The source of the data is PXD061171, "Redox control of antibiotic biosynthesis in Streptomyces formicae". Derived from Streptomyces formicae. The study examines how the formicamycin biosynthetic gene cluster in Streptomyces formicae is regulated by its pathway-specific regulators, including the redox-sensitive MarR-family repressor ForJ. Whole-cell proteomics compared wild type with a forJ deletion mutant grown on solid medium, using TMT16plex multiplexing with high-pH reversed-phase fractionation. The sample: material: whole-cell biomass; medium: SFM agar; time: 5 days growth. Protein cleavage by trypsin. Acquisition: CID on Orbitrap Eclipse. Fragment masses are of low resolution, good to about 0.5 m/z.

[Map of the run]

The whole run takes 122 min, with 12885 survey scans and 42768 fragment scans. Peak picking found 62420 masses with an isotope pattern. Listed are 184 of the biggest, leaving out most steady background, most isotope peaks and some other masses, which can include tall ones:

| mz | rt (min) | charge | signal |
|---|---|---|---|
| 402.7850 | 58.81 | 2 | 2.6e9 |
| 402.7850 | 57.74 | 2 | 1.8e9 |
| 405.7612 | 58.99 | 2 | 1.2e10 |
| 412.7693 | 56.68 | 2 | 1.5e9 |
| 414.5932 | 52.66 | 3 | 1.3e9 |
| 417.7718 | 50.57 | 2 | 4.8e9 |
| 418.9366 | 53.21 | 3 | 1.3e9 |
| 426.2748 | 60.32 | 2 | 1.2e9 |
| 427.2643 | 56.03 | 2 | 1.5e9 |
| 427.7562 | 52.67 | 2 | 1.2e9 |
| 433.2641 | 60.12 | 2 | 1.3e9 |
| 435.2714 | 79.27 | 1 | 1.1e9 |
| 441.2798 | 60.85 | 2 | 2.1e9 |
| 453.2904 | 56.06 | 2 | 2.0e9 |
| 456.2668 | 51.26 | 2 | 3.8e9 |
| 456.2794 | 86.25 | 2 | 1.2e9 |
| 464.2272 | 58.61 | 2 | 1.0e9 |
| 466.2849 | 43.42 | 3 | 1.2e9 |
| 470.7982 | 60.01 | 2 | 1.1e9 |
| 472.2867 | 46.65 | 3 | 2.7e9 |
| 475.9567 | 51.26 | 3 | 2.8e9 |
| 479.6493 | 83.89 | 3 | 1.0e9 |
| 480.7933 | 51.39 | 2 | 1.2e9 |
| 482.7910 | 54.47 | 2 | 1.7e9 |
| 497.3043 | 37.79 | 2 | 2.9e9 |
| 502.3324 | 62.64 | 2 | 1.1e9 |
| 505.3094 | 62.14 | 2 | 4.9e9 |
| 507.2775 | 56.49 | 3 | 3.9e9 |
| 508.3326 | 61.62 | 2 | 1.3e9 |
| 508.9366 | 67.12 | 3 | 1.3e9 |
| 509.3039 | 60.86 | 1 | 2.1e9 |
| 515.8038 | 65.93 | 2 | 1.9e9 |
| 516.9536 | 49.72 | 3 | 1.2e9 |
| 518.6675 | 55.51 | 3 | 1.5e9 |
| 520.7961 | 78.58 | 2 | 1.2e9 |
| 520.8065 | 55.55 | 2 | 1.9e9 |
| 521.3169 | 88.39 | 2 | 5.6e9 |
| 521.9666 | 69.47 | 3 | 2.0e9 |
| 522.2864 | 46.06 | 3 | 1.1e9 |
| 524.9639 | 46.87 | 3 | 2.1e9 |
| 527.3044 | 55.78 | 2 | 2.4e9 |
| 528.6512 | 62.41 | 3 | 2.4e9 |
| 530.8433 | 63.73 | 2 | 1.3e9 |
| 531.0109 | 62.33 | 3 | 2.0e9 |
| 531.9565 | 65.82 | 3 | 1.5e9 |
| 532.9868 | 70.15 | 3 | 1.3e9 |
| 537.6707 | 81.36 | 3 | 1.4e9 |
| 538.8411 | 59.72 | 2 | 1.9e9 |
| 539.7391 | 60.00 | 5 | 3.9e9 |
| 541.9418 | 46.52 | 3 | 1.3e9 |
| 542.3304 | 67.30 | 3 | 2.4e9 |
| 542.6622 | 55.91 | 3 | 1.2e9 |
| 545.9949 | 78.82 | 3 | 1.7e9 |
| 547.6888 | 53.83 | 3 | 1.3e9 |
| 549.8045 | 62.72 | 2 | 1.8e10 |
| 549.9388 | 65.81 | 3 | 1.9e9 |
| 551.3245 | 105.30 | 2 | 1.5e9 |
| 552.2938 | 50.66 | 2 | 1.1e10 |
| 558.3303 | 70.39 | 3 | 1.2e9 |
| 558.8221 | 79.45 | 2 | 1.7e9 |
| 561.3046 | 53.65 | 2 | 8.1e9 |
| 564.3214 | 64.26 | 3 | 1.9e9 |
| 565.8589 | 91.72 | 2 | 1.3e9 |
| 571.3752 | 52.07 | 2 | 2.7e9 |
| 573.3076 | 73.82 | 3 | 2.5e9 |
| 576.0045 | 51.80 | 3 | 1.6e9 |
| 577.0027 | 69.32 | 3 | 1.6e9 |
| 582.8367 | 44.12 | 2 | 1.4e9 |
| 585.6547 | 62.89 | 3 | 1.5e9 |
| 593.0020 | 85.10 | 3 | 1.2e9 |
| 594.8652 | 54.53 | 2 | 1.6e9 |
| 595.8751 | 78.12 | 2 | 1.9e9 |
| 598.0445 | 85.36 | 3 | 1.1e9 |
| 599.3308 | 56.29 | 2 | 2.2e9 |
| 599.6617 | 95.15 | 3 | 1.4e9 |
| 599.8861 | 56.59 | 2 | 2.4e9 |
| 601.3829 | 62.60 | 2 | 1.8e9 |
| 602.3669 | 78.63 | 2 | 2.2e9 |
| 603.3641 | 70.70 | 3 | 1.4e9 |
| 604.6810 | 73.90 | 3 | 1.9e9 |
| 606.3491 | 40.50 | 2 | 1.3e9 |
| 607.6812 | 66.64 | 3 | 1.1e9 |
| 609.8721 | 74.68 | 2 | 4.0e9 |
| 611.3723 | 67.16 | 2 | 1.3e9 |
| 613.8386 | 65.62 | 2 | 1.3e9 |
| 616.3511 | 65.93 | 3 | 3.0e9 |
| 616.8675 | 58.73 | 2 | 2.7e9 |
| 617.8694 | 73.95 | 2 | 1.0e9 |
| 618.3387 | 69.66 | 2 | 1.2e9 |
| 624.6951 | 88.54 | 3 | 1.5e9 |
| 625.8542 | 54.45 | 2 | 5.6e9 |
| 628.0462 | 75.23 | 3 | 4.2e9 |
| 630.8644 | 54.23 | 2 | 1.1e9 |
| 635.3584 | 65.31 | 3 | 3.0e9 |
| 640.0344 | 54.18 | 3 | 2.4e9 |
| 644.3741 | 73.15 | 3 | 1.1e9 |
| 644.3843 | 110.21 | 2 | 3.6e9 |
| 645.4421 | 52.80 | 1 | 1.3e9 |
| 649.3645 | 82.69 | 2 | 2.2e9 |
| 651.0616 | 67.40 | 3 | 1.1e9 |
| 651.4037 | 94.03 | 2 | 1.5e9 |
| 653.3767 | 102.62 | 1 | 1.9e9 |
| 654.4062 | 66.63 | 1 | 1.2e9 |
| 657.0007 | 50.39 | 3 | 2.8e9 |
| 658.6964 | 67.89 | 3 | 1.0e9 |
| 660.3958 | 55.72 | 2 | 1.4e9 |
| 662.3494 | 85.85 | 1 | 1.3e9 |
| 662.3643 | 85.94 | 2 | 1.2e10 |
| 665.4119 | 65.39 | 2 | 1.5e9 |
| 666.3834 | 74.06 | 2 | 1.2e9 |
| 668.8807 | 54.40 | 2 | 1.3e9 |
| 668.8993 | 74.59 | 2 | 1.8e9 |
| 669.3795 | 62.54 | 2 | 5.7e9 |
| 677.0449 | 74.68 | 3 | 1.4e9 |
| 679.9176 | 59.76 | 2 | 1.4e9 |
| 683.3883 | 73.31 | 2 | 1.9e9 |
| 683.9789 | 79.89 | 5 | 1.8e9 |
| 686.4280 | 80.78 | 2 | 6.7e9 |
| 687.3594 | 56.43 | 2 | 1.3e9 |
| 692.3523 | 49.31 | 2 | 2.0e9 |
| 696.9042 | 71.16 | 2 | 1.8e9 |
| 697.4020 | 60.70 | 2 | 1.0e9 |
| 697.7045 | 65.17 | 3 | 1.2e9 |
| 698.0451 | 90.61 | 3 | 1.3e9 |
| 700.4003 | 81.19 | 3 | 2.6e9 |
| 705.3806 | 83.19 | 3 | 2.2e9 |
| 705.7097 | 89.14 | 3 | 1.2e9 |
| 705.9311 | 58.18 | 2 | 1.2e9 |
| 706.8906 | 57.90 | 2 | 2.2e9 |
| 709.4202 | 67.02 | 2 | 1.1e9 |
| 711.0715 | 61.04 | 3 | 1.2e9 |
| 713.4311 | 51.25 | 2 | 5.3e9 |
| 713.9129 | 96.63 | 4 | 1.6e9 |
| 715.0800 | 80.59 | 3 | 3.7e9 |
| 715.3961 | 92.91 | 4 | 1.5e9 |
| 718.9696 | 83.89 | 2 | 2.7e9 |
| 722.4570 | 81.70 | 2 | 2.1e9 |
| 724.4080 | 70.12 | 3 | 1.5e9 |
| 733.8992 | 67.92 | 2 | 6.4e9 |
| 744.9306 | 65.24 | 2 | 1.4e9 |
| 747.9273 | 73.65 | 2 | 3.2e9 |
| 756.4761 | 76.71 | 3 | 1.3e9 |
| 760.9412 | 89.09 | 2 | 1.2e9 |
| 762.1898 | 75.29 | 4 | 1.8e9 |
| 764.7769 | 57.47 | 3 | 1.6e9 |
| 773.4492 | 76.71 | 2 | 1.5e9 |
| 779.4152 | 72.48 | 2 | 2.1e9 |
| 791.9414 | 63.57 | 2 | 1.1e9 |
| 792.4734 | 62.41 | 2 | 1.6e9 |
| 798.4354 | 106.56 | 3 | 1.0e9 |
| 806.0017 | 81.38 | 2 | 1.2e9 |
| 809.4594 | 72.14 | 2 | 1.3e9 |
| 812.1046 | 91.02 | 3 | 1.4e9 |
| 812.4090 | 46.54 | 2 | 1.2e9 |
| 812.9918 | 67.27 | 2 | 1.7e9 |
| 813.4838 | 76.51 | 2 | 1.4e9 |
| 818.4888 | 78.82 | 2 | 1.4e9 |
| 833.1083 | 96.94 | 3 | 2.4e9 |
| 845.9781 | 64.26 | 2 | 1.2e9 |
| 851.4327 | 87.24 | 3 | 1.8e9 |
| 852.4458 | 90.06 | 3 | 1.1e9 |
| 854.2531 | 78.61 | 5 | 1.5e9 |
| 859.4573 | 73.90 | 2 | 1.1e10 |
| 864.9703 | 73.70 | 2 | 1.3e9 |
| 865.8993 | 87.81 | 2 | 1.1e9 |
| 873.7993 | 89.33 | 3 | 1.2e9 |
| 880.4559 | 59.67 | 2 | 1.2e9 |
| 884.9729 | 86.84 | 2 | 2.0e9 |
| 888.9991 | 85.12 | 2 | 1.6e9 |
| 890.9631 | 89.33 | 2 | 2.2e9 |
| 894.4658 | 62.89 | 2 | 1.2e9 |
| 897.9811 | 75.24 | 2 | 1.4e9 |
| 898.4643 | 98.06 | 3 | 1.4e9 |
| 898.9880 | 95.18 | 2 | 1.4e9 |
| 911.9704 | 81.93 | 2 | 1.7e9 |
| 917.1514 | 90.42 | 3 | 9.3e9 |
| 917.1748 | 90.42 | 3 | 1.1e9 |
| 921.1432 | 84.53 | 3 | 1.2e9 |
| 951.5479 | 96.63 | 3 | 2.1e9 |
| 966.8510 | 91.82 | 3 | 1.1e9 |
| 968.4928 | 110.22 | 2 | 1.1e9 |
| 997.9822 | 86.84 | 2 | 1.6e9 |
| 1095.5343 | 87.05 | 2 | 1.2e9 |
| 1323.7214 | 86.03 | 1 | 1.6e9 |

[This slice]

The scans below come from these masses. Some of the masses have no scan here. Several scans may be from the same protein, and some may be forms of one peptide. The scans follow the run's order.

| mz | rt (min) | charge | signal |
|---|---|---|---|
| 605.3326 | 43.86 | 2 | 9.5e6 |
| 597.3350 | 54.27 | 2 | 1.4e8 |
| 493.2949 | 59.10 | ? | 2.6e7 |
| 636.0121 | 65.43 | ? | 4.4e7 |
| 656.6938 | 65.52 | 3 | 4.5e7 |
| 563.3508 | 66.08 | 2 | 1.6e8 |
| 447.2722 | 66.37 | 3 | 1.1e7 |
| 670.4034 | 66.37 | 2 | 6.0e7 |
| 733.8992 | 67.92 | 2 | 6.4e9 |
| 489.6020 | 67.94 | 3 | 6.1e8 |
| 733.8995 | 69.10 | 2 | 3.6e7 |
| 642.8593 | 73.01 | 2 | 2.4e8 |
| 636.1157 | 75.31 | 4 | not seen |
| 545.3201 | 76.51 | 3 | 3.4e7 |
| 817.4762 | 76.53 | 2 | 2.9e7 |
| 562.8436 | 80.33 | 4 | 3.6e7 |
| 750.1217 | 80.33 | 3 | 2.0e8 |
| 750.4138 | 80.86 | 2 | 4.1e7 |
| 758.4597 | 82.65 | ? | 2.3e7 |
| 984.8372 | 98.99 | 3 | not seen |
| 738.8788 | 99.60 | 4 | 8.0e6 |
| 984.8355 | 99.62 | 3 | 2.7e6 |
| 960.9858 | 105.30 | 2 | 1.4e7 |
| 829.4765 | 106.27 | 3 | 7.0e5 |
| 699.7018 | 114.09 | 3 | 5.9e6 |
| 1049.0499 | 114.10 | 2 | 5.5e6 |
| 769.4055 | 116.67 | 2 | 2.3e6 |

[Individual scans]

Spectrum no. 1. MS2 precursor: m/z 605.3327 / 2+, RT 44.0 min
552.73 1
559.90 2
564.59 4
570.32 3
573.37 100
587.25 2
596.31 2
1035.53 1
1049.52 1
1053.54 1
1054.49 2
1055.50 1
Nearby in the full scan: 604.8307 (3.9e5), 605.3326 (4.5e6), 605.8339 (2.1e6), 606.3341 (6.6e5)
Assignments: {"b(7)": 1035.53, "prec-18^2": 596.31}
Suggested sequence: [+304.2071]-M[+15.9949]ENAGLVR - 60%
From: Transcriptional regulator, MarR family (KY5_5522c, A0A291QFG2), if the peptide is right

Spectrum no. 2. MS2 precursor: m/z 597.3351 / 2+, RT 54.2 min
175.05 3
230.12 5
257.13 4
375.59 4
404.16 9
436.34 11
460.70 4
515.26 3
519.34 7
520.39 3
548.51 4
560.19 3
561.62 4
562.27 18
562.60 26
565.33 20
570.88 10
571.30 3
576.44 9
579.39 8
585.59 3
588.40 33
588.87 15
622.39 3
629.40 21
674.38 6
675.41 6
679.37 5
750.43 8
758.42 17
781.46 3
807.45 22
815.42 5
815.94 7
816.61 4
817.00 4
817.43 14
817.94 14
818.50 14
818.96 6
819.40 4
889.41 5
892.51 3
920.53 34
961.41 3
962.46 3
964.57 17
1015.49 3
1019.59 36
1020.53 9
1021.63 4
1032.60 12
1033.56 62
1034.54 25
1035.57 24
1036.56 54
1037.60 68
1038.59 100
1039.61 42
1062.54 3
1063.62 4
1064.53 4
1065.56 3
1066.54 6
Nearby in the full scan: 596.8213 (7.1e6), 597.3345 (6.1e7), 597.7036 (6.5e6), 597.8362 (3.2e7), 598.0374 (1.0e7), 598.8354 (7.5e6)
Assignments: {"y(1)": 175.05, "y(6)": 629.40, "y(7)": 758.42, "b(1)": 436.34, "b(2)": 565.33, "b(3)": 679.37, "b(4)": 750.43, "b(5)": 807.45, "b(6)": 920.53, "b(7)": 1019.59, "y(2)-17": 257.13, "a(6)": 892.51, "prec-18^2": 588.40, "b(7) isotope": 1020.53}
Suggested sequence: [+304.2071]-MENAGLVR - 99%
From: Transcriptional regulator, MarR family (KY5_5522c, A0A291QFG2)

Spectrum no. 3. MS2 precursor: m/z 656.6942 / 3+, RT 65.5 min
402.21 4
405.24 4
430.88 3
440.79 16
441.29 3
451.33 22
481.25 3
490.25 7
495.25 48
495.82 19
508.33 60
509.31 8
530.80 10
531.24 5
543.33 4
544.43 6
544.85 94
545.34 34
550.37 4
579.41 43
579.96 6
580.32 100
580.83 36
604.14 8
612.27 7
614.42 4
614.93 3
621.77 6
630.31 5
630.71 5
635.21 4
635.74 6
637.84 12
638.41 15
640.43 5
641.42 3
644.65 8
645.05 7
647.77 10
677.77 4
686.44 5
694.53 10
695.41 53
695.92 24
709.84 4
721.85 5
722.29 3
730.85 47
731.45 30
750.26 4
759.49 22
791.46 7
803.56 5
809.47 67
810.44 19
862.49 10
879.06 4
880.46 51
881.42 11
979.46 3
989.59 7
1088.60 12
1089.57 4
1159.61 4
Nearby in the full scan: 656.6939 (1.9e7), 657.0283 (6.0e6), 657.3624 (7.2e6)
Assignments: {"y(1)": 451.33, "y(2)": 508.33, "y(3)": 579.41, "y(4)": 694.53, "y(5)": 809.47, "y(5)^2": 405.24, "y(6)": 880.46, "y(6)^2": 440.79, "y(7)": 979.46, "b(2)": 543.33, "b(4)": 803.56, "b(4)^2": 402.21, "b(6)": 989.59, "b(6)^2": 495.25, "b(7)": 1088.60, "b(7)^2": 544.85, "b(8)": 1159.61, "b(8)^2": 580.32, "b(9)^2": 637.84, "b(10)^2": 695.41, "b(11)^2": 730.85, "b(12)^2": 759.49, "y(5)-18": 791.46, "y(6)-18": 862.49, "y(10)-18^2": 647.77, "y(2) isotope": 509.31, "y(5) isotope": 810.44, "y(6) isotope": 881.42, "b(7) isotope": 1089.57}
Suggested sequence: [+304.2071]-HTIFGEVAN[+0.9840]DAGK[+304.2071] - 99%
From: Peptidyl-prolyl cis-trans isomerase (KY5_4089, A0A291QC88)

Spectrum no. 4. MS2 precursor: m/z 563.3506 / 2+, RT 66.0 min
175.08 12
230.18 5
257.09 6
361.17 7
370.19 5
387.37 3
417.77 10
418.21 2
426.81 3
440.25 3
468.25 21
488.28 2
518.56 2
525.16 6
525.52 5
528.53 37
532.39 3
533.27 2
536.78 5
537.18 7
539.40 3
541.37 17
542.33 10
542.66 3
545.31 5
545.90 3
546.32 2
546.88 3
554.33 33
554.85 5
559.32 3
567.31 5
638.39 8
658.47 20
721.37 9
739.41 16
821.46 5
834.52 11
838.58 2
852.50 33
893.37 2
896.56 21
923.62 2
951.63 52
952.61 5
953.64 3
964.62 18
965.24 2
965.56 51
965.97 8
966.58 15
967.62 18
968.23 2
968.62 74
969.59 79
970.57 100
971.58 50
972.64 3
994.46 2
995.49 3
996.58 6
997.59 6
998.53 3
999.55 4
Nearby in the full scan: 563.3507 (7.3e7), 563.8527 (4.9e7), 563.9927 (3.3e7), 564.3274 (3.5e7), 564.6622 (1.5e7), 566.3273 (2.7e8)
Assignments: {"y(1)": 175.08, "y(3)": 387.37, "y(4)": 488.28, "y(5)": 559.32, "y(6)": 658.47, "b(1)": 468.25, "b(2)": 567.31, "b(3)": 638.39, "b(4)": 739.41, "b(5)": 852.50, "b(6)": 951.63, "y(2)-17": 257.09, "y(3)-17": 370.19, "y(5)-18": 541.37, "b(4)-18": 721.37, "b(5)-18": 834.52, "a(1)": 440.25, "a(2)": 539.40, "a(6)": 923.62, "prec-18^2": 554.33, "b(6) isotope": 952.61}
Suggested sequence: [+304.2071]-YVATLVR - 99%
From: glycerol-3-phosphate dehydrogenase (KY5_4861, A0A291QDU9)

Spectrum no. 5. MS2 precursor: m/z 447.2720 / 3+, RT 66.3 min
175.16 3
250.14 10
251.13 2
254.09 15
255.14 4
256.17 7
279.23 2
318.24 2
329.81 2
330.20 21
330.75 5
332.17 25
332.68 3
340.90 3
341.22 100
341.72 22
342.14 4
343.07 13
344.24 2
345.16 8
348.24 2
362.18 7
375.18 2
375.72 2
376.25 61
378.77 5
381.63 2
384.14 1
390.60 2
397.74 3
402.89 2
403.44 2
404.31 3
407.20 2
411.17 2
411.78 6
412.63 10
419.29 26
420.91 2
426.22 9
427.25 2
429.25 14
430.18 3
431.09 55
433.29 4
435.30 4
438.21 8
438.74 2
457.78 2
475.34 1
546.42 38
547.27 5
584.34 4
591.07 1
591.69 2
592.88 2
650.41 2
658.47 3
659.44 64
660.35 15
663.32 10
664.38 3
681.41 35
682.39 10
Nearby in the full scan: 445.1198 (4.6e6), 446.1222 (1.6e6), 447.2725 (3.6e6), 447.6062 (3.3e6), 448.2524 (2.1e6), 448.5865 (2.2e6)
Assignments: {"y(1)": 175.16, "y(4)": 426.22, "y(6)": 584.34, "y(7)": 681.41, "y(7)^2": 341.22, "y(8)^2": 397.74, "y(9)^2": 433.29, "b(1)": 362.18, "b(3)": 546.42, "b(4)": 659.44, "b(4)^2": 330.20, "b(5)^2": 378.77, "b(7)^2": 457.78, "y(2)-18": 254.09, "y(7)-18": 663.32, "y(7)-18^2": 332.17, "y(4) isotope": 427.25, "b(3) isotope": 547.27, "b(4) isotope": 660.35, "y(7) isotope": 682.39}
Suggested sequence: [+304.2071]-GLALPGTPGPR - 99%
From: Histidine N-alpha-methyltransferase (egtD, A0A291QLZ0)

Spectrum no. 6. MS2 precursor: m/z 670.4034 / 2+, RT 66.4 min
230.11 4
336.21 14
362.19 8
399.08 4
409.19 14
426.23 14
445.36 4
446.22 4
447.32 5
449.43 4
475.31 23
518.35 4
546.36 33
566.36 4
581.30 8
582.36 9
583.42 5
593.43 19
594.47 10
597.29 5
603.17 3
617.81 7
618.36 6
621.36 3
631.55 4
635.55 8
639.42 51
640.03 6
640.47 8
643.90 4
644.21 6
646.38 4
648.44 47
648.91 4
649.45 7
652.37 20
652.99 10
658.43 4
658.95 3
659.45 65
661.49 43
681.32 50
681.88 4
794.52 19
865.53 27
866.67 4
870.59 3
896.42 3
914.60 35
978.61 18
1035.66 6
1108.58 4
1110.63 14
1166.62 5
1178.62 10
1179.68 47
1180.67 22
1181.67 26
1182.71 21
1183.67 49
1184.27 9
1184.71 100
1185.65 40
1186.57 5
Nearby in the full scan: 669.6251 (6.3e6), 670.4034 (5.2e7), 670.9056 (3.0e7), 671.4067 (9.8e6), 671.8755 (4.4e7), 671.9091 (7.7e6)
Same neutral mass as scan 5, in a different charge state and at about the same time. Shared peaks include scan 5's b(1), b(3), b(4), y(4) and y(7).
Assignments: {"y(4)": 426.23, "y(7)": 681.32, "y(8)": 794.52, "y(9)": 865.53, "y(10)": 978.61, "b(1)": 362.19, "b(2)": 475.31, "b(3)": 546.36, "b(4)": 659.45, "b(7)": 914.60, "y(4)-17": 409.19, "y(6)-18": 566.36, "a(2)": 447.32, "a(3)": 518.35, "a(4)": 631.55, "prec-18^2": 661.49, "y(9) isotope": 866.67}
Suggested sequence: [+304.2071]-GLALPGTPGPR - 99%
From: Histidine N-alpha-methyltransferase (egtD, A0A291QLZ0)

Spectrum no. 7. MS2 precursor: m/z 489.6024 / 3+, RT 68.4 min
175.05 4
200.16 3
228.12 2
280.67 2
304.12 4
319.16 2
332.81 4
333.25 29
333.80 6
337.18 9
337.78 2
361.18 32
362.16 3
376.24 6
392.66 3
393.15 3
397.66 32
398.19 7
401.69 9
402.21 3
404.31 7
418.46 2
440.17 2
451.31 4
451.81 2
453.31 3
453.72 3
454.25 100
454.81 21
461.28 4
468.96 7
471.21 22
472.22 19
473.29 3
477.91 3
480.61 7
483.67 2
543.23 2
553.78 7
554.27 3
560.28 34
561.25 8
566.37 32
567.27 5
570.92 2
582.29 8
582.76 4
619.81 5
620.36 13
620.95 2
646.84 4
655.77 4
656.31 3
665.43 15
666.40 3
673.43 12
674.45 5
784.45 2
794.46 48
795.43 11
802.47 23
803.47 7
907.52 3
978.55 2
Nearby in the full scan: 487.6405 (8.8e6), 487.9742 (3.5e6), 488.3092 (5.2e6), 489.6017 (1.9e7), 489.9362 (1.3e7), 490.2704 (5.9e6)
Assignments: {"y(2)": 304.12, "y(3)": 361.18, "y(5)": 560.28, "y(5)^2": 280.67, "y(6)": 673.43, "y(6)^2": 337.18, "y(7)": 802.47, "y(7)^2": 401.69, "y(8)^2": 451.31, "b(2)": 566.37, "b(3)": 665.43, "b(3)^2": 333.25, "b(4)": 794.46, "b(4)^2": 397.66, "b(5)": 907.52, "b(5)^2": 454.25, "b(6)": 978.55, "b(8)^2": 582.29, "b(9)^2": 646.84, "y(4)-18": 471.21, "y(7)-18": 784.45, "y(3) isotope": 362.16, "y(5) isotope": 561.25, "b(2) isotope": 567.27, "b(3) isotope": 666.40, "y(6) isotope": 674.45, "b(4) isotope": 795.43, "y(7) isotope": 803.47}
Suggested sequence: [+304.2071]-NFVELAQGER - 99%
From: Peptidyl-prolyl cis-trans isomerase (KY5_4089, A0A291QC88)

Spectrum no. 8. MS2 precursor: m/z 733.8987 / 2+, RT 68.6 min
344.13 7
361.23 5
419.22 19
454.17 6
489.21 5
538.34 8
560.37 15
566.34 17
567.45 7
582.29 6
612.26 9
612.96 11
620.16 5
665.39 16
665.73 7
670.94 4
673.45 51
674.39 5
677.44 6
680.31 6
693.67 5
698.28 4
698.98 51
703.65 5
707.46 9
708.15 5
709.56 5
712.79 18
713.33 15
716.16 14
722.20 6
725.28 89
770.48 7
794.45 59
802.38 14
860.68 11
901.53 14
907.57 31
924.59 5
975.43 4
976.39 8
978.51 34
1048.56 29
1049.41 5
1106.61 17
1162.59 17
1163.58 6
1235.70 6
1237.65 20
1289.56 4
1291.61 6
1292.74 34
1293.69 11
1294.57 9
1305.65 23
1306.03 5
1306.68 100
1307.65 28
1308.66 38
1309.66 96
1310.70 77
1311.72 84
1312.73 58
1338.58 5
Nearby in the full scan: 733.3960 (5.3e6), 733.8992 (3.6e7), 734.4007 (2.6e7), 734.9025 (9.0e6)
The same neutral mass as scan 7, in a different charge state and at about the same time. The peaks in common include scan 7's b(3), b(4), b(5), b(6), y(3), y(5), y(6) and y(7).
Assignments: {"y(3)": 361.23, "y(4)": 489.21, "y(5)": 560.37, "y(6)": 673.45, "y(7)": 802.38, "y(8)": 901.53, "y(9)": 1048.56, "b(1)": 419.22, "b(2)": 566.34, "b(3)": 665.39, "b(4)": 794.45, "b(5)": 907.57, "b(6)": 978.51, "b(7)": 1106.61, "b(9)": 1292.74, "y(3)-17": 344.13, "a(2)": 538.34, "prec-18^2": 725.28, "b(2) isotope": 567.45, "y(6) isotope": 674.39, "y(9) isotope": 1049.41, "b(9) isotope": 1293.69}
Suggested sequence: [+304.2071]-NFVELAQGER - 99%
From: Peptidyl-prolyl cis-trans isomerase (KY5_4089, A0A291QC88)

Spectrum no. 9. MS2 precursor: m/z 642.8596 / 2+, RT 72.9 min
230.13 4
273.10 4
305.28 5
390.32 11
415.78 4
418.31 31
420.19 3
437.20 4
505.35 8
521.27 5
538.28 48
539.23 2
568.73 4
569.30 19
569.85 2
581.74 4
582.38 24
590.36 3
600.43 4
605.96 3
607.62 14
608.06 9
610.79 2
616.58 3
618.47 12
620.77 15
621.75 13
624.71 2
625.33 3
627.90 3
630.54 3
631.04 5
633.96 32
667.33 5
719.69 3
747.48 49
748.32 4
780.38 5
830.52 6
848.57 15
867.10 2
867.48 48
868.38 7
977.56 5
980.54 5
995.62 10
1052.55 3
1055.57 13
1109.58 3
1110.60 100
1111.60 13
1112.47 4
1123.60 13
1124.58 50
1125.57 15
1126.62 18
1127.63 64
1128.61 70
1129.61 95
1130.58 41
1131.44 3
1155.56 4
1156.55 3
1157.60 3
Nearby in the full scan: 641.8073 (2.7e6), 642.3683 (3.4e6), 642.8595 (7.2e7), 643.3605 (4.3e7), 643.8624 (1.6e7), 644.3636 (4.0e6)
Assignments: {"y(3)": 437.20, "y(4)": 538.28, "y(5)": 667.33, "y(6)": 780.38, "y(7)": 867.48, "b(1)": 418.31, "b(2)": 505.35, "b(3)": 618.47, "b(4)": 747.48, "b(5)": 848.57, "b(6)": 995.62, "b(7)": 1110.60, "y(2)-17": 273.10, "y(3)-17": 420.19, "y(4)-17": 521.27, "b(3)-18": 600.43, "b(5)-18": 830.52, "b(6)-18": 977.56, "a(1)": 390.32, "a(3)": 590.36, "prec-18^2": 633.96, "y(4) isotope": 539.23, "b(4) isotope": 748.32, "y(7) isotope": 868.38, "b(7) isotope": 1111.60}
Suggested sequence: [+304.2071]-ISIETFDR - 99%
From: glycerol-3-phosphate dehydrogenase (KY5_4861, A0A291QDU9)

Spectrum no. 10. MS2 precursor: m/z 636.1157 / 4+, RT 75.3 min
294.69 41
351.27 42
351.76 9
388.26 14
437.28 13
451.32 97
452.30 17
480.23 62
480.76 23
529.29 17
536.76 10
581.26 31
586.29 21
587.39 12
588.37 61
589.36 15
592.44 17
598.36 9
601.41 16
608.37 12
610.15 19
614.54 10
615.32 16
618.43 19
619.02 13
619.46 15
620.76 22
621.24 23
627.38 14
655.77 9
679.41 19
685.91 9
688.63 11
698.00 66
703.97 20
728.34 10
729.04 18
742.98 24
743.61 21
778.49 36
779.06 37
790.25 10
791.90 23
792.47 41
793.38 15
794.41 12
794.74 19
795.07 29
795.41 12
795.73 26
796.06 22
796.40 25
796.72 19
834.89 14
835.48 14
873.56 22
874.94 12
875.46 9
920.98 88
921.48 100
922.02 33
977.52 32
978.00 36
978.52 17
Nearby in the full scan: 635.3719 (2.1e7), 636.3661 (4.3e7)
Assignments: {"y(1)": 451.32, "y(2)": 588.37, "y(2)^2": 294.69, "y(3)^2": 351.27, "y(5)": 873.56, "y(10)^2": 685.91, "y(12)^2": 791.90, "b(2)": 598.36, "b(5)^2": 480.23, "b(10)^2": 742.98, "b(11)^2": 778.49, "b(12)^2": 834.89, "b(14)^2": 921.48, "b(15)^2": 978.00, "b(16)^3": 698.00, "y(1) isotope": 452.30, "y(2) isotope": 589.36}
Suggested sequence: [+304.2071]-RHFVDLVSPEALGDLHK[+304.2071] - 99%
From: Transcriptional regulator, MarR family (KY5_5522c, A0A291QFG2)

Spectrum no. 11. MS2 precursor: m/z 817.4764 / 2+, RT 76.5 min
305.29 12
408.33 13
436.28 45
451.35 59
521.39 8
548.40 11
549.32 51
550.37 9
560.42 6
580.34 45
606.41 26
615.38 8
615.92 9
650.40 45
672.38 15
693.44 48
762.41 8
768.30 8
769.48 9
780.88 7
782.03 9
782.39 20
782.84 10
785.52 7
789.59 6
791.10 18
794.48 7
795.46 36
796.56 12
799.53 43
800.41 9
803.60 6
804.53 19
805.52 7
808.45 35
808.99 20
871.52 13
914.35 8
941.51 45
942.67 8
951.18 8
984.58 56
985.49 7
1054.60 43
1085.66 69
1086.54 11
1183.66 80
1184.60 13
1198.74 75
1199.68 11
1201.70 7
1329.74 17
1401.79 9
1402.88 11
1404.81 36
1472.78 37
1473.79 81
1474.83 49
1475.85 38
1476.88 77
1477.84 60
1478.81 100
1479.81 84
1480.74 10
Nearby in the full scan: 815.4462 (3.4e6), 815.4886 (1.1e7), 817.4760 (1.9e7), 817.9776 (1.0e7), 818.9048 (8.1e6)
Assignments: {"y(1)": 451.35, "y(2)": 580.34, "y(3)": 693.44, "y(5)": 984.58, "y(6)": 1085.66, "y(7)": 1198.74, "b(1)": 436.28, "b(2)": 549.32, "b(3)": 650.40, "b(5)": 941.51, "b(6)": 1054.60, "b(7)": 1183.66, "y(4)-18": 803.60, "y(4)-17": 804.53, "b(4)-18": 795.46, "a(1)": 408.33, "a(2)": 521.39, "a(4)": 785.52, "prec-18^2": 808.45, "b(2) isotope": 550.37, "b(4)-18 isotope": 796.56, "y(4)-17 isotope": 805.52, "b(5) isotope": 942.67, "y(5) isotope": 985.49, "y(6) isotope": 1086.54, "b(7) isotope": 1184.60, "y(7) isotope": 1199.68}
Suggested sequence: [+304.2071]-MLTYQLEK[+304.2071] - 99%
From: Transcriptional regulator, MarR family (KY5_5522c, A0A291QFG2)

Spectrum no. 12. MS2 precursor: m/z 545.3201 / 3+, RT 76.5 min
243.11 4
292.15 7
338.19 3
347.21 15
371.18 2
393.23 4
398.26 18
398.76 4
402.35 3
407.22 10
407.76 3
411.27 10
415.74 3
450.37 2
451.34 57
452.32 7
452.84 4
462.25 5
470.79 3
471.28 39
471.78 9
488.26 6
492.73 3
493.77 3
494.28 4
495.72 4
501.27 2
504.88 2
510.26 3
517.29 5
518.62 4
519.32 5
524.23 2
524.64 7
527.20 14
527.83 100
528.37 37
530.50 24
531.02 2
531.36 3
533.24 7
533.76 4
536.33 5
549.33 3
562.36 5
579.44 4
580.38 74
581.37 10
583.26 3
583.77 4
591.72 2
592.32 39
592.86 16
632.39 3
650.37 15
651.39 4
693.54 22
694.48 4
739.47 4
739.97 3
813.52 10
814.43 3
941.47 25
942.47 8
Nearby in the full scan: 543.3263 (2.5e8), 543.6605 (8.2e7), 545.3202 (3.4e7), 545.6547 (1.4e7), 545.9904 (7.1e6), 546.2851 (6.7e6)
The same neutral mass as scan 11, in a different charge state and at about the same time. The peaks in common include that scan's b(2), b(3), b(5), y(1), y(2) and y(3).
Assignments: {"y(1)": 451.34, "y(2)": 580.38, "y(3)": 693.54, "y(3)^2": 347.21, "y(4)^2": 411.27, "b(2)": 549.33, "b(3)": 650.37, "b(4)": 813.52, "b(4)^2": 407.22, "b(5)": 941.47, "b(5)^2": 471.28, "b(6)^2": 527.83, "b(7)^2": 592.32, "y(2)-18": 562.36, "b(3)-18": 632.39, "b(4)-18^2": 398.26, "y(1) isotope": 452.32, "y(2) isotope": 581.37, "b(3) isotope": 651.39, "y(3) isotope": 694.48, "b(4) isotope": 814.43, "b(5) isotope": 942.47}
Suggested sequence: [+304.2071]-MLTYQLEK[+304.2071] - 99%
From: Transcriptional regulator, MarR family (KY5_5522c, A0A291QFG2)

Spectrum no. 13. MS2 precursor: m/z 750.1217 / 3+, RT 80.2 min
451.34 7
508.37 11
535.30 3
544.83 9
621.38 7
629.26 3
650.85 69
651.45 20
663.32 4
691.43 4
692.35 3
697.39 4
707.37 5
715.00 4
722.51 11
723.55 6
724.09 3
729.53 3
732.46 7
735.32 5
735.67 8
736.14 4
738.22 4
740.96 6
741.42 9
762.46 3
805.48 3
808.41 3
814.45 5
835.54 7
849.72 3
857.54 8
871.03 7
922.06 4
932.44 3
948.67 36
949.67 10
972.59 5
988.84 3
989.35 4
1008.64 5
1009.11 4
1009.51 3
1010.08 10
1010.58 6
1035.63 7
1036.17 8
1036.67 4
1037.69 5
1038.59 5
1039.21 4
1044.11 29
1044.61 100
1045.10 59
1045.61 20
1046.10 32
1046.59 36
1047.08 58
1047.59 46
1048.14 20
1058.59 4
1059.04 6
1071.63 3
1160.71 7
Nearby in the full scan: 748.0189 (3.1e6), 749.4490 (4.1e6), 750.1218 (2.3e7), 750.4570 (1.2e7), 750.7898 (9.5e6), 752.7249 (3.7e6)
Assignments: {"y(1)": 451.34, "y(2)": 508.37, "y(3)": 621.38, "y(4)": 722.51, "y(5)": 835.54, "y(6)": 948.67, "y(8)": 1160.71, "y(13)^2": 857.54, "y(14)^2": 922.06, "b(2)": 535.30, "b(3)": 663.32, "b(4)": 762.46, "b(6)": 932.44, "b(7)^2": 544.83, "b(9)^2": 650.85, "y(4) isotope": 723.55, "y(6) isotope": 949.67}
Suggested sequence: [+304.2071]-TEQVGIRPDILTLGK[+304.2071] - 99%
From: Acetylornithine aminotransferase (KY5_0302, A0A291Q0Q5)

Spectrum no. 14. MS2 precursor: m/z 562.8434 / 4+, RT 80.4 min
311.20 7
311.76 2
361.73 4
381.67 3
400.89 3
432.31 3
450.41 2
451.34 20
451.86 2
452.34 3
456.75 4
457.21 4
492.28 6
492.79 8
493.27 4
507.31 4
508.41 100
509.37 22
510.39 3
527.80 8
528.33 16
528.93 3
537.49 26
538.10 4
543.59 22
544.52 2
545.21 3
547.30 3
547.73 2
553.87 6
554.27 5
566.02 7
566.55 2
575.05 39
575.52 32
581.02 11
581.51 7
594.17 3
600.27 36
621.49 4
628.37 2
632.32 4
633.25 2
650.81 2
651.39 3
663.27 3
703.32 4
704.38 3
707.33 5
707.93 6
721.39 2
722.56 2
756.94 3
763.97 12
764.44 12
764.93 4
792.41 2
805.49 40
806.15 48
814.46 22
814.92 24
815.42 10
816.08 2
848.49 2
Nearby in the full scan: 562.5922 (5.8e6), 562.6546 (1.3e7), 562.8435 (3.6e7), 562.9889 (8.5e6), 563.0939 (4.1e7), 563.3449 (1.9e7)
Same neutral mass as scan 13, at another charge and at about the same time. Recurring here: that scan's b(3), y(1), y(2) and y(3).
Assignments: {"y(1)": 451.34, "y(2)": 508.41, "y(3)": 621.49, "y(8)^2": 581.02, "b(3)": 663.27, "b(11)^2": 764.44, "b(12)^2": 814.92, "b(12)-18^2": 805.49, "a(2)": 507.31, "y(2) isotope": 509.37}
Suggested sequence: [+304.2071]-TEQVGIRPDILTLGK[+304.2071] - 99%
From: Acetylornithine aminotransferase (KY5_0302, A0A291Q0Q5)

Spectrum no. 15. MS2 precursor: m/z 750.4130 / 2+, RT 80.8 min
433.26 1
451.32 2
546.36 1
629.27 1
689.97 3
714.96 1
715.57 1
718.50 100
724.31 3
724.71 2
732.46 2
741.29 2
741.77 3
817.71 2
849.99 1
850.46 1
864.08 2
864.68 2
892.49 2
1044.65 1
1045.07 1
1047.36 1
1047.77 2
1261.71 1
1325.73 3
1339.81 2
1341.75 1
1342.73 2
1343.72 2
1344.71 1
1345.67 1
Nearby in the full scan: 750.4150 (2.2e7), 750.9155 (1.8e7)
Assignments: {"b(9)": 1325.73, "prec-18^2": 741.29}
Suggested sequence: [+304.2071]-QLLM[+15.9949]ISGFDR - 90%
From: Aspartate--tRNA ligase (aspS, A0A291QBJ1)

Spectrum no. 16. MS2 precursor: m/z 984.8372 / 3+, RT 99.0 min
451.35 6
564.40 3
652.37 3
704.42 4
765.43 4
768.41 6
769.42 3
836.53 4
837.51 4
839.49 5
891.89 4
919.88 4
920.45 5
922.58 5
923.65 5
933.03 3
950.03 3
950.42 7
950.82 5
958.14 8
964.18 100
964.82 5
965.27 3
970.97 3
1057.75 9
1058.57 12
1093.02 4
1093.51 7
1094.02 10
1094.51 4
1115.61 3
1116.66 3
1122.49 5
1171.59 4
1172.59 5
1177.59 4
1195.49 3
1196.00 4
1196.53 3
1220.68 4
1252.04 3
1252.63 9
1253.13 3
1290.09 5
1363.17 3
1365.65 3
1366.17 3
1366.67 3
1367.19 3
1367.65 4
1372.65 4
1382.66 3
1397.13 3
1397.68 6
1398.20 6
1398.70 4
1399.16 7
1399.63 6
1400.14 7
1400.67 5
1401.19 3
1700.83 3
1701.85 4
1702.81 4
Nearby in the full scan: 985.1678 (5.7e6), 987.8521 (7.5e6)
Assignments: {"y(1)": 451.35, "y(2)": 564.40, "y(4)": 768.41, "y(5)": 839.49, "y(7)": 1115.61, "y(8)": 1252.63, "y(16)^2": 1058.57, "b(3)": 652.37, "b(4)": 765.43, "b(5)": 836.53, "b(8)": 1171.59, "b(13)": 1700.83, "b(16)^2": 1057.75, "b(17)^2": 1093.02, "y(4) isotope": 769.42}
Suggested sequence: [+304.2071]-AFEIAGYDAETVEHEFAGM[+15.9949]LK[+304.2071] - 99%
From: Aspartate--tRNA ligase (aspS, A0A291QBJ1)

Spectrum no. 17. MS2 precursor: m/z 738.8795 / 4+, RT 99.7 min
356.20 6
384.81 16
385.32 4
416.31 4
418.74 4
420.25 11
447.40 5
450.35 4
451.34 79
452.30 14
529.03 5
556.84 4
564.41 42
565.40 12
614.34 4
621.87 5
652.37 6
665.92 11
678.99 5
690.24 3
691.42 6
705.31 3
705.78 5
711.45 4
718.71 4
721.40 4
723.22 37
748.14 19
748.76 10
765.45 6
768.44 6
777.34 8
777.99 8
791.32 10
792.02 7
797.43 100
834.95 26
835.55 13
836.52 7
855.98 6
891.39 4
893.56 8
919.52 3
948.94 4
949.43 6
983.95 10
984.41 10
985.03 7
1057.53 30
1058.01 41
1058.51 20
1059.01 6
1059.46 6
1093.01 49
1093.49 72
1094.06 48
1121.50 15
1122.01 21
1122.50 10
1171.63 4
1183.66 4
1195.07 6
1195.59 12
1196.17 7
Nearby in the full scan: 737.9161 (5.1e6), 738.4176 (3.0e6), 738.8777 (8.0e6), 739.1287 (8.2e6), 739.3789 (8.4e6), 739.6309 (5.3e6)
The same neutral mass as scan 16, in a different charge state. The peaks in common include that scan's b(3), b(4), b(8), b(16)^2, b(17)^2, y(1), y(2) and y(4).
Assignments: {"y(1)": 451.34, "y(2)": 564.41, "y(3)": 711.45, "y(4)": 768.44, "y(4)^2": 384.81, "y(5)^2": 420.25, "y(9)^2": 691.42, "y(11)^2": 791.32, "y(12)^2": 855.98, "y(13)^2": 891.39, "y(14)^2": 948.94, "b(3)": 652.37, "b(4)": 765.45, "b(6)": 893.56, "b(8)": 1171.63, "b(14)^2": 919.52, "b(15)^2": 984.41, "b(16)^2": 1057.53, "b(17)^2": 1093.49, "b(18)^2": 1122.01, "b(19)^2": 1195.07, "b(12)-18^2": 777.34, "y(1) isotope": 452.30, "y(2) isotope": 565.40}
Suggested sequence: [+304.2071]-AFEIAGYDAETVEHEFAGM[+15.9949]LK[+304.2071] - 99%
From: Aspartate--tRNA ligase (aspS, A0A291QBJ1)

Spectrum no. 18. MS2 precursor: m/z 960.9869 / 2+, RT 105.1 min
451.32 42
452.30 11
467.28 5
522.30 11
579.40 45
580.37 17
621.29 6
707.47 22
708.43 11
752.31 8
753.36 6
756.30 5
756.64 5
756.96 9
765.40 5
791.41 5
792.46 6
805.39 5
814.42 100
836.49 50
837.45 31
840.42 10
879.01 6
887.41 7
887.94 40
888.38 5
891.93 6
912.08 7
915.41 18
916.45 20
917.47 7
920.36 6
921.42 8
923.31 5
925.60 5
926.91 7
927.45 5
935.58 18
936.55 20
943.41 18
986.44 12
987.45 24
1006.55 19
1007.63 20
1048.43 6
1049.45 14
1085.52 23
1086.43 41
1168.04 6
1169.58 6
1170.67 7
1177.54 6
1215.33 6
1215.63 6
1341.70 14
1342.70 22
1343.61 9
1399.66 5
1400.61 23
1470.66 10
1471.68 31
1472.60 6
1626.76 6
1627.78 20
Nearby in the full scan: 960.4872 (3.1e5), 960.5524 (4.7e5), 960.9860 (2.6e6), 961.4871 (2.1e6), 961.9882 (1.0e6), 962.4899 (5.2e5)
Assignments: {"y(1)": 451.32, "y(2)": 522.30, "y(3)": 579.40, "y(4)": 707.47, "y(5)": 836.49, "y(6)": 935.58, "y(7)": 1006.55, "y(8)": 1169.58, "y(10)": 1341.70, "y(12)^2": 756.64, "y(13)": 1626.76, "y(14)^2": 887.94, "b(4)": 467.28, "b(7)": 752.31, "b(8)": 915.41, "b(9)": 986.44, "b(10)": 1085.52, "b(12)": 1342.70, "b(13)": 1399.66, "b(14)": 1470.66, "y(1) isotope": 452.30, "y(4) isotope": 708.43, "y(5) isotope": 837.45, "b(12) isotope": 1343.61}
Suggested sequence: FFDGLGDYAVEQGAK[+304.2071] - 99%
From: Aspartate--tRNA ligase (aspS, A0A291QBJ1)

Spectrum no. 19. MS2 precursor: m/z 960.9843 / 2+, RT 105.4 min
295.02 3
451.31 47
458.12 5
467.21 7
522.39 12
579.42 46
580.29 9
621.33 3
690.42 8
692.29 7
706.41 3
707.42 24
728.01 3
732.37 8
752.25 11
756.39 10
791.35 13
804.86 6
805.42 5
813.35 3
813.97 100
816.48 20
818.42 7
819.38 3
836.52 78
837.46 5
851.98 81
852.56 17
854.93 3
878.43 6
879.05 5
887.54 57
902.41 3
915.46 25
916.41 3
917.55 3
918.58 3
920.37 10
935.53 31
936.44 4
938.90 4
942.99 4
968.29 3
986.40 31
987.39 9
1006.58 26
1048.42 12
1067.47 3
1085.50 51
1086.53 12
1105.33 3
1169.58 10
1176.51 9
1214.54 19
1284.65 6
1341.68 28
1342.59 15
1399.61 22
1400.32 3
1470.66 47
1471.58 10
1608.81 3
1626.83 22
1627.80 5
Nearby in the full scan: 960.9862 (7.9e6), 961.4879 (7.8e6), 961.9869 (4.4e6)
Same precursor as scan 18 and at about the same time. The peaks in common include that scan's y(5), y(6), y(7), y(8), y(10), y(12)^2, y(13) and y(14)^2.
Assignments: {"y(1)": 451.31, "y(2)": 522.39, "y(3)": 579.42, "y(4)": 707.42, "y(5)": 836.52, "y(6)": 935.53, "y(7)": 1006.58, "y(8)": 1169.58, "y(9)": 1284.65, "y(10)": 1341.68, "y(11)^2": 728.01, "y(12)^2": 756.39, "y(13)": 1626.83, "y(13)^2": 813.97, "y(14)^2": 887.54, "b(2)": 295.02, "b(4)": 467.21, "b(5)": 580.29, "b(7)": 752.25, "b(8)": 915.46, "b(9)": 986.40, "b(10)": 1085.50, "b(11)": 1214.54, "b(13)": 1399.61, "b(14)": 1470.66, "y(4)-17": 690.42, "y(5)-18": 818.42, "y(6)-17": 918.58, "y(13)-18": 1608.81, "y(13)-18^2": 804.86, "y(14)-18^2": 878.43, "b(9)-18": 968.29, "b(10)-18": 1067.47, "y(5) isotope": 837.46, "b(8) isotope": 916.41, "y(6) isotope": 936.44, "b(9) isotope": 987.39, "b(10) isotope": 1086.53, "b(14) isotope": 1471.58, "y(13) isotope": 1627.80}
Suggested sequence: FFDGLGDYAVEQGAK[+304.2071] - 99%
From: Aspartate--tRNA ligase (aspS, A0A291QBJ1)

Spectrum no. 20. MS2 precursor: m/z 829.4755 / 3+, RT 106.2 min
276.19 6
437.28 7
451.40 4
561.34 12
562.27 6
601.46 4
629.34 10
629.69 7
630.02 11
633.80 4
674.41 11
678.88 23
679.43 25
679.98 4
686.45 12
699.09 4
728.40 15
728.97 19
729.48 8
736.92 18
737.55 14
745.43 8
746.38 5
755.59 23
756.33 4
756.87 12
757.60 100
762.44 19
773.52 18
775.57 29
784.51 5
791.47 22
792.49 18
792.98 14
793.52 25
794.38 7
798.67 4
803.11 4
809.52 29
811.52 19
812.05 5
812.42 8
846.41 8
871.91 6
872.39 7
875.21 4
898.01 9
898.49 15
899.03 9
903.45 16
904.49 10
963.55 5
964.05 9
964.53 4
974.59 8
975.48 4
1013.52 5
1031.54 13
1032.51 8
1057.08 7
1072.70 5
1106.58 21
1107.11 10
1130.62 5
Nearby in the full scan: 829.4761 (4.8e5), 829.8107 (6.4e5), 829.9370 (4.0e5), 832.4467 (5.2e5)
Assignments: {"y(2)": 276.19, "y(5)": 561.34, "y(6)": 674.41, "y(7)": 745.43, "y(8)": 846.41, "y(9)": 903.45, "y(10)": 974.59, "y(11)": 1031.54, "y(12)": 1130.62, "y(17)^2": 757.60, "b(7)": 1072.70, "b(11)^2": 678.88, "b(13)^2": 756.87, "b(18)^2": 964.05, "b(21)^2": 1106.58, "y(11)-18": 1013.52, "b(15)-18^2": 812.05, "b(17)-18^2": 898.01, "b(12)^2 or y(7)-17": 728.40, "y(5) isotope": 562.27, "y(7) isotope": 746.38, "y(9) isotope": 904.49, "y(10) isotope": 975.48, "y(11) isotope": 1032.51}
Suggested sequence: [+304.2071]-ELDVLVVGAGVVGAGTALDAVTR - 99%
From: glycerol-3-phosphate dehydrogenase (KY5_4861, A0A291QDU9)

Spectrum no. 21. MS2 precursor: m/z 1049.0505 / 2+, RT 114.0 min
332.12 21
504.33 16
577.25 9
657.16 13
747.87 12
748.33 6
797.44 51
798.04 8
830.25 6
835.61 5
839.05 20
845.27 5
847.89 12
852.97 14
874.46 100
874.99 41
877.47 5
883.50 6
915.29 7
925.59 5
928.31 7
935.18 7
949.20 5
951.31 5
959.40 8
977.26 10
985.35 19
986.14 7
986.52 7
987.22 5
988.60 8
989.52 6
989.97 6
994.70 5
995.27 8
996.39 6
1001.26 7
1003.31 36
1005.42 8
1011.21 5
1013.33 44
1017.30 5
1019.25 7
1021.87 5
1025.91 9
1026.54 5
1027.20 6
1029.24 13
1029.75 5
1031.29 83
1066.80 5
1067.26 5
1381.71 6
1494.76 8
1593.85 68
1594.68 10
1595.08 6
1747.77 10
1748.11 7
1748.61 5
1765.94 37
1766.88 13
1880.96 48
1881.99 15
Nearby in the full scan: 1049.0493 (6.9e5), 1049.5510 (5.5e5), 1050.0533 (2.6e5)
Assignments: {"y(3)": 332.12, "y(5)": 504.33, "b(6)": 925.59, "b(10)": 1381.71, "b(11)": 1494.76, "b(12)": 1593.85, "b(14)": 1765.94, "b(15)": 1880.96, "a(7)": 1026.54, "b(12) isotope": 1594.68, "b(14) isotope": 1766.88, "b(15) isotope": 1881.99}
Suggested sequence: [+304.2071]-YGSLAEEVLDLVTADPT - 85%
From: glycerol-3-phosphate dehydrogenase (KY5_4861, A0A291QDU9)

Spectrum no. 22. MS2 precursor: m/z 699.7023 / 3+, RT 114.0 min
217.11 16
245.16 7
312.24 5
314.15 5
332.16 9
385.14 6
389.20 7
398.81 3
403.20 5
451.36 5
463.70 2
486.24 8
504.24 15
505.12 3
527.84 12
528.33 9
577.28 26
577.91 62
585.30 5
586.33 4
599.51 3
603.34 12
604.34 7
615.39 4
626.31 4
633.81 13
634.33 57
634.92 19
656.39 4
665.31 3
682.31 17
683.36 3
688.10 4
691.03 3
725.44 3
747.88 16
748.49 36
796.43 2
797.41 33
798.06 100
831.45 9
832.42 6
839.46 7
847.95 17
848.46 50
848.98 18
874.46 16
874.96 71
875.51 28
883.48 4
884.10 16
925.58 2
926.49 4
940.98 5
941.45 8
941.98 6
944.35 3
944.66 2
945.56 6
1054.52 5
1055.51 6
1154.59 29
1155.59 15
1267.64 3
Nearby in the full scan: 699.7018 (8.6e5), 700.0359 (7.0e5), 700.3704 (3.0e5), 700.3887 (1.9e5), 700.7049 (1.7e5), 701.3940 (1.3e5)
The same neutral mass as scan 21, at another charge and at about the same time. The peaks in common include that scan's b(6), y(3) and y(5).
Assignments: {"y(2)": 217.11, "y(3)": 332.16, "y(4)": 403.20, "y(5)": 504.24, "y(6)": 603.34, "y(8)": 831.45, "y(9)": 944.35, "b(4)": 725.44, "b(5)": 796.43, "b(6)": 925.58, "b(7)": 1054.52, "b(7)^2": 527.84, "b(8)^2": 577.28, "b(9)^2": 634.33, "b(11)^2": 747.88, "b(12)^2": 797.41, "b(13)^2": 848.46, "b(14)^2": 883.48, "b(15)^2": 941.45, "y(3)-18": 314.15, "y(4)-18": 385.14, "y(5)-18": 486.24, "y(6)-18": 585.30, "y(9)-18": 926.49, "y(11)-18": 1154.59, "b(10)-18^2": 682.31, "b(14)-18^2": 874.46, "y(5) isotope": 505.12, "y(11)-18 isotope": 1155.59}
Suggested sequence: [+304.2071]-YGSLAEEVLDLVTADPT - 90%
From: glycerol-3-phosphate dehydrogenase (KY5_4861, A0A291QDU9)

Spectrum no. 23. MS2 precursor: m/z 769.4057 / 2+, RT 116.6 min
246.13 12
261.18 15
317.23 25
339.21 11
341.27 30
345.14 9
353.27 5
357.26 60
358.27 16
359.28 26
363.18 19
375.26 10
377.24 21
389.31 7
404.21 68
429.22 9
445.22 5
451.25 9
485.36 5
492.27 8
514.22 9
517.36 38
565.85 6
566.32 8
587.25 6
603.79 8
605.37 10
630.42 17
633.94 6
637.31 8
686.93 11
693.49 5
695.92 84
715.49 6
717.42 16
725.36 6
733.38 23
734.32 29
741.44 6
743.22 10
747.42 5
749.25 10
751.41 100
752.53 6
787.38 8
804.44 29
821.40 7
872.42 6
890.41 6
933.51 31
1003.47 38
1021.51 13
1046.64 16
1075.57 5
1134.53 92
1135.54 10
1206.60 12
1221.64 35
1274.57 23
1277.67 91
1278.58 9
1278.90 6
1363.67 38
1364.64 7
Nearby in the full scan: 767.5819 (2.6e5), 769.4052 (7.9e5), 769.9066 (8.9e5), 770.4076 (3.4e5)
Assignments: none made
Suggested sequence: unidentified

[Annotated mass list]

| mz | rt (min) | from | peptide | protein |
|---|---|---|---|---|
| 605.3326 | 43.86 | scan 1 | [+304.2071]-M[+15.9949]ENAGLVR (uncertain) | Transcriptional regulator, MarR family (A0A291QFG2), if the peptide is right |
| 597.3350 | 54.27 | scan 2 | [+304.2071]-MENAGLVR | Transcriptional regulator, MarR family (A0A291QFG2) |
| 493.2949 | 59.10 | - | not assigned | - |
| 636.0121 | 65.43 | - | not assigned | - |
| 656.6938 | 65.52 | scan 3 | [+304.2071]-HTIFGEVAN[+0.9840]DAGK[+304.2071] | Peptidyl-prolyl cis-trans isomerase (A0A291QC88) |
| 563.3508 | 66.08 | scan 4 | [+304.2071]-YVATLVR | glycerol-3-phosphate dehydrogenase (A0A291QDU9) |
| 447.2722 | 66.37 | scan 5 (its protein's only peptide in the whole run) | [+304.2071]-GLALPGTPGPR | egtD (rests on one peptide) |
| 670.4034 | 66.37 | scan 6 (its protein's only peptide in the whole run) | [+304.2071]-GLALPGTPGPR | egtD (rests on one peptide) |
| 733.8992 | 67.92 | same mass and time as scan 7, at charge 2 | [+304.2071]-NFVELAQGER | Peptidyl-prolyl cis-trans isomerase (A0A291QC88) |
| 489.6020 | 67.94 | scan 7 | [+304.2071]-NFVELAQGER | Peptidyl-prolyl cis-trans isomerase (A0A291QC88) |
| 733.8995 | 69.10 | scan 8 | [+304.2071]-NFVELAQGER | Peptidyl-prolyl cis-trans isomerase (A0A291QC88) |
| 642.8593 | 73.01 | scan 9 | [+304.2071]-ISIETFDR | glycerol-3-phosphate dehydrogenase (A0A291QDU9) |
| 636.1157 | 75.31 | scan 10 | [+304.2071]-RHFVDLVSPEALGDLHK[+304.2071] | Transcriptional regulator, MarR family (A0A291QFG2) |
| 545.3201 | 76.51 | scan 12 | [+304.2071]-MLTYQLEK[+304.2071] | Transcriptional regulator, MarR family (A0A291QFG2) |
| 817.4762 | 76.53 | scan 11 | [+304.2071]-MLTYQLEK[+304.2071] | Transcriptional regulator, MarR family (A0A291QFG2) |
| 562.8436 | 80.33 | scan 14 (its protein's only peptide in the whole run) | [+304.2071]-TEQVGIRPDILTLGK[+304.2071] | Acetylornithine aminotransferase (A0A291Q0Q5) (rests on one peptide) |
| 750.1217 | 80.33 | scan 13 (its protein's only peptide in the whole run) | [+304.2071]-TEQVGIRPDILTLGK[+304.2071] | Acetylornithine aminotransferase (A0A291Q0Q5) (rests on one peptide) |
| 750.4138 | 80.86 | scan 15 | [+304.2071]-QLLM[+15.9949]ISGFDR | aspS |
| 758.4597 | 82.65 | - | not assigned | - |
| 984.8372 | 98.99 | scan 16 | [+304.2071]-AFEIAGYDAETVEHEFAGM[+15.9949]LK[+304.2071] | aspS |
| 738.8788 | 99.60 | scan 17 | [+304.2071]-AFEIAGYDAETVEHEFAGM[+15.9949]LK[+304.2071] | aspS |
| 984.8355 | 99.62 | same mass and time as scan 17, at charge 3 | [+304.2071]-AFEIAGYDAETVEHEFAGM[+15.9949]LK[+304.2071] | aspS |
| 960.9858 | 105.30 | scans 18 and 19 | FFDGLGDYAVEQGAK[+304.2071] | aspS |
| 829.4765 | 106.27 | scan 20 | [+304.2071]-ELDVLVVGAGVVGAGTALDAVTR | glycerol-3-phosphate dehydrogenase (A0A291QDU9) |
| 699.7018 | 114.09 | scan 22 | [+304.2071]-YGSLAEEVLDLVTADPT | glycerol-3-phosphate dehydrogenase (A0A291QDU9) |
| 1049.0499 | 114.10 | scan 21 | [+304.2071]-YGSLAEEVLDLVTADPT | glycerol-3-phosphate dehydrogenase (A0A291QDU9) |
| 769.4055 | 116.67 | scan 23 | not assigned | - |

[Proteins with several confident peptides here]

- Scans 2, 10, 11 and 12: 3 peptides of Transcriptional regulator, MarR family (KY5_5522c, A0A291QFG2). These scans cover residues 27-34, 83-90 and 126-142 of its 158 residues. Scan 1 may belong here too.
- Scans 3, 7 and 8: 2 peptides of Peptidyl-prolyl cis-trans isomerase (KY5_4089, A0A291QC88). These scans cover residues 31-40 and 131-143 of its 177 residues.
- Scans 4, 9, 20, 21 and 22: 4 peptides of glycerol-3-phosphate dehydrogenase (KY5_4861, A0A291QDU9). These scans cover residues 22-44, 180-186, 445-461 and 499-506 of its 569 residues.
- Scans 15, 16, 17, 18 and 19: 3 peptides of Aspartate--tRNA ligase (aspS, A0A291QBJ1). These scans cover residues 203-212, 334-348 and 497-517 of its 592 residues.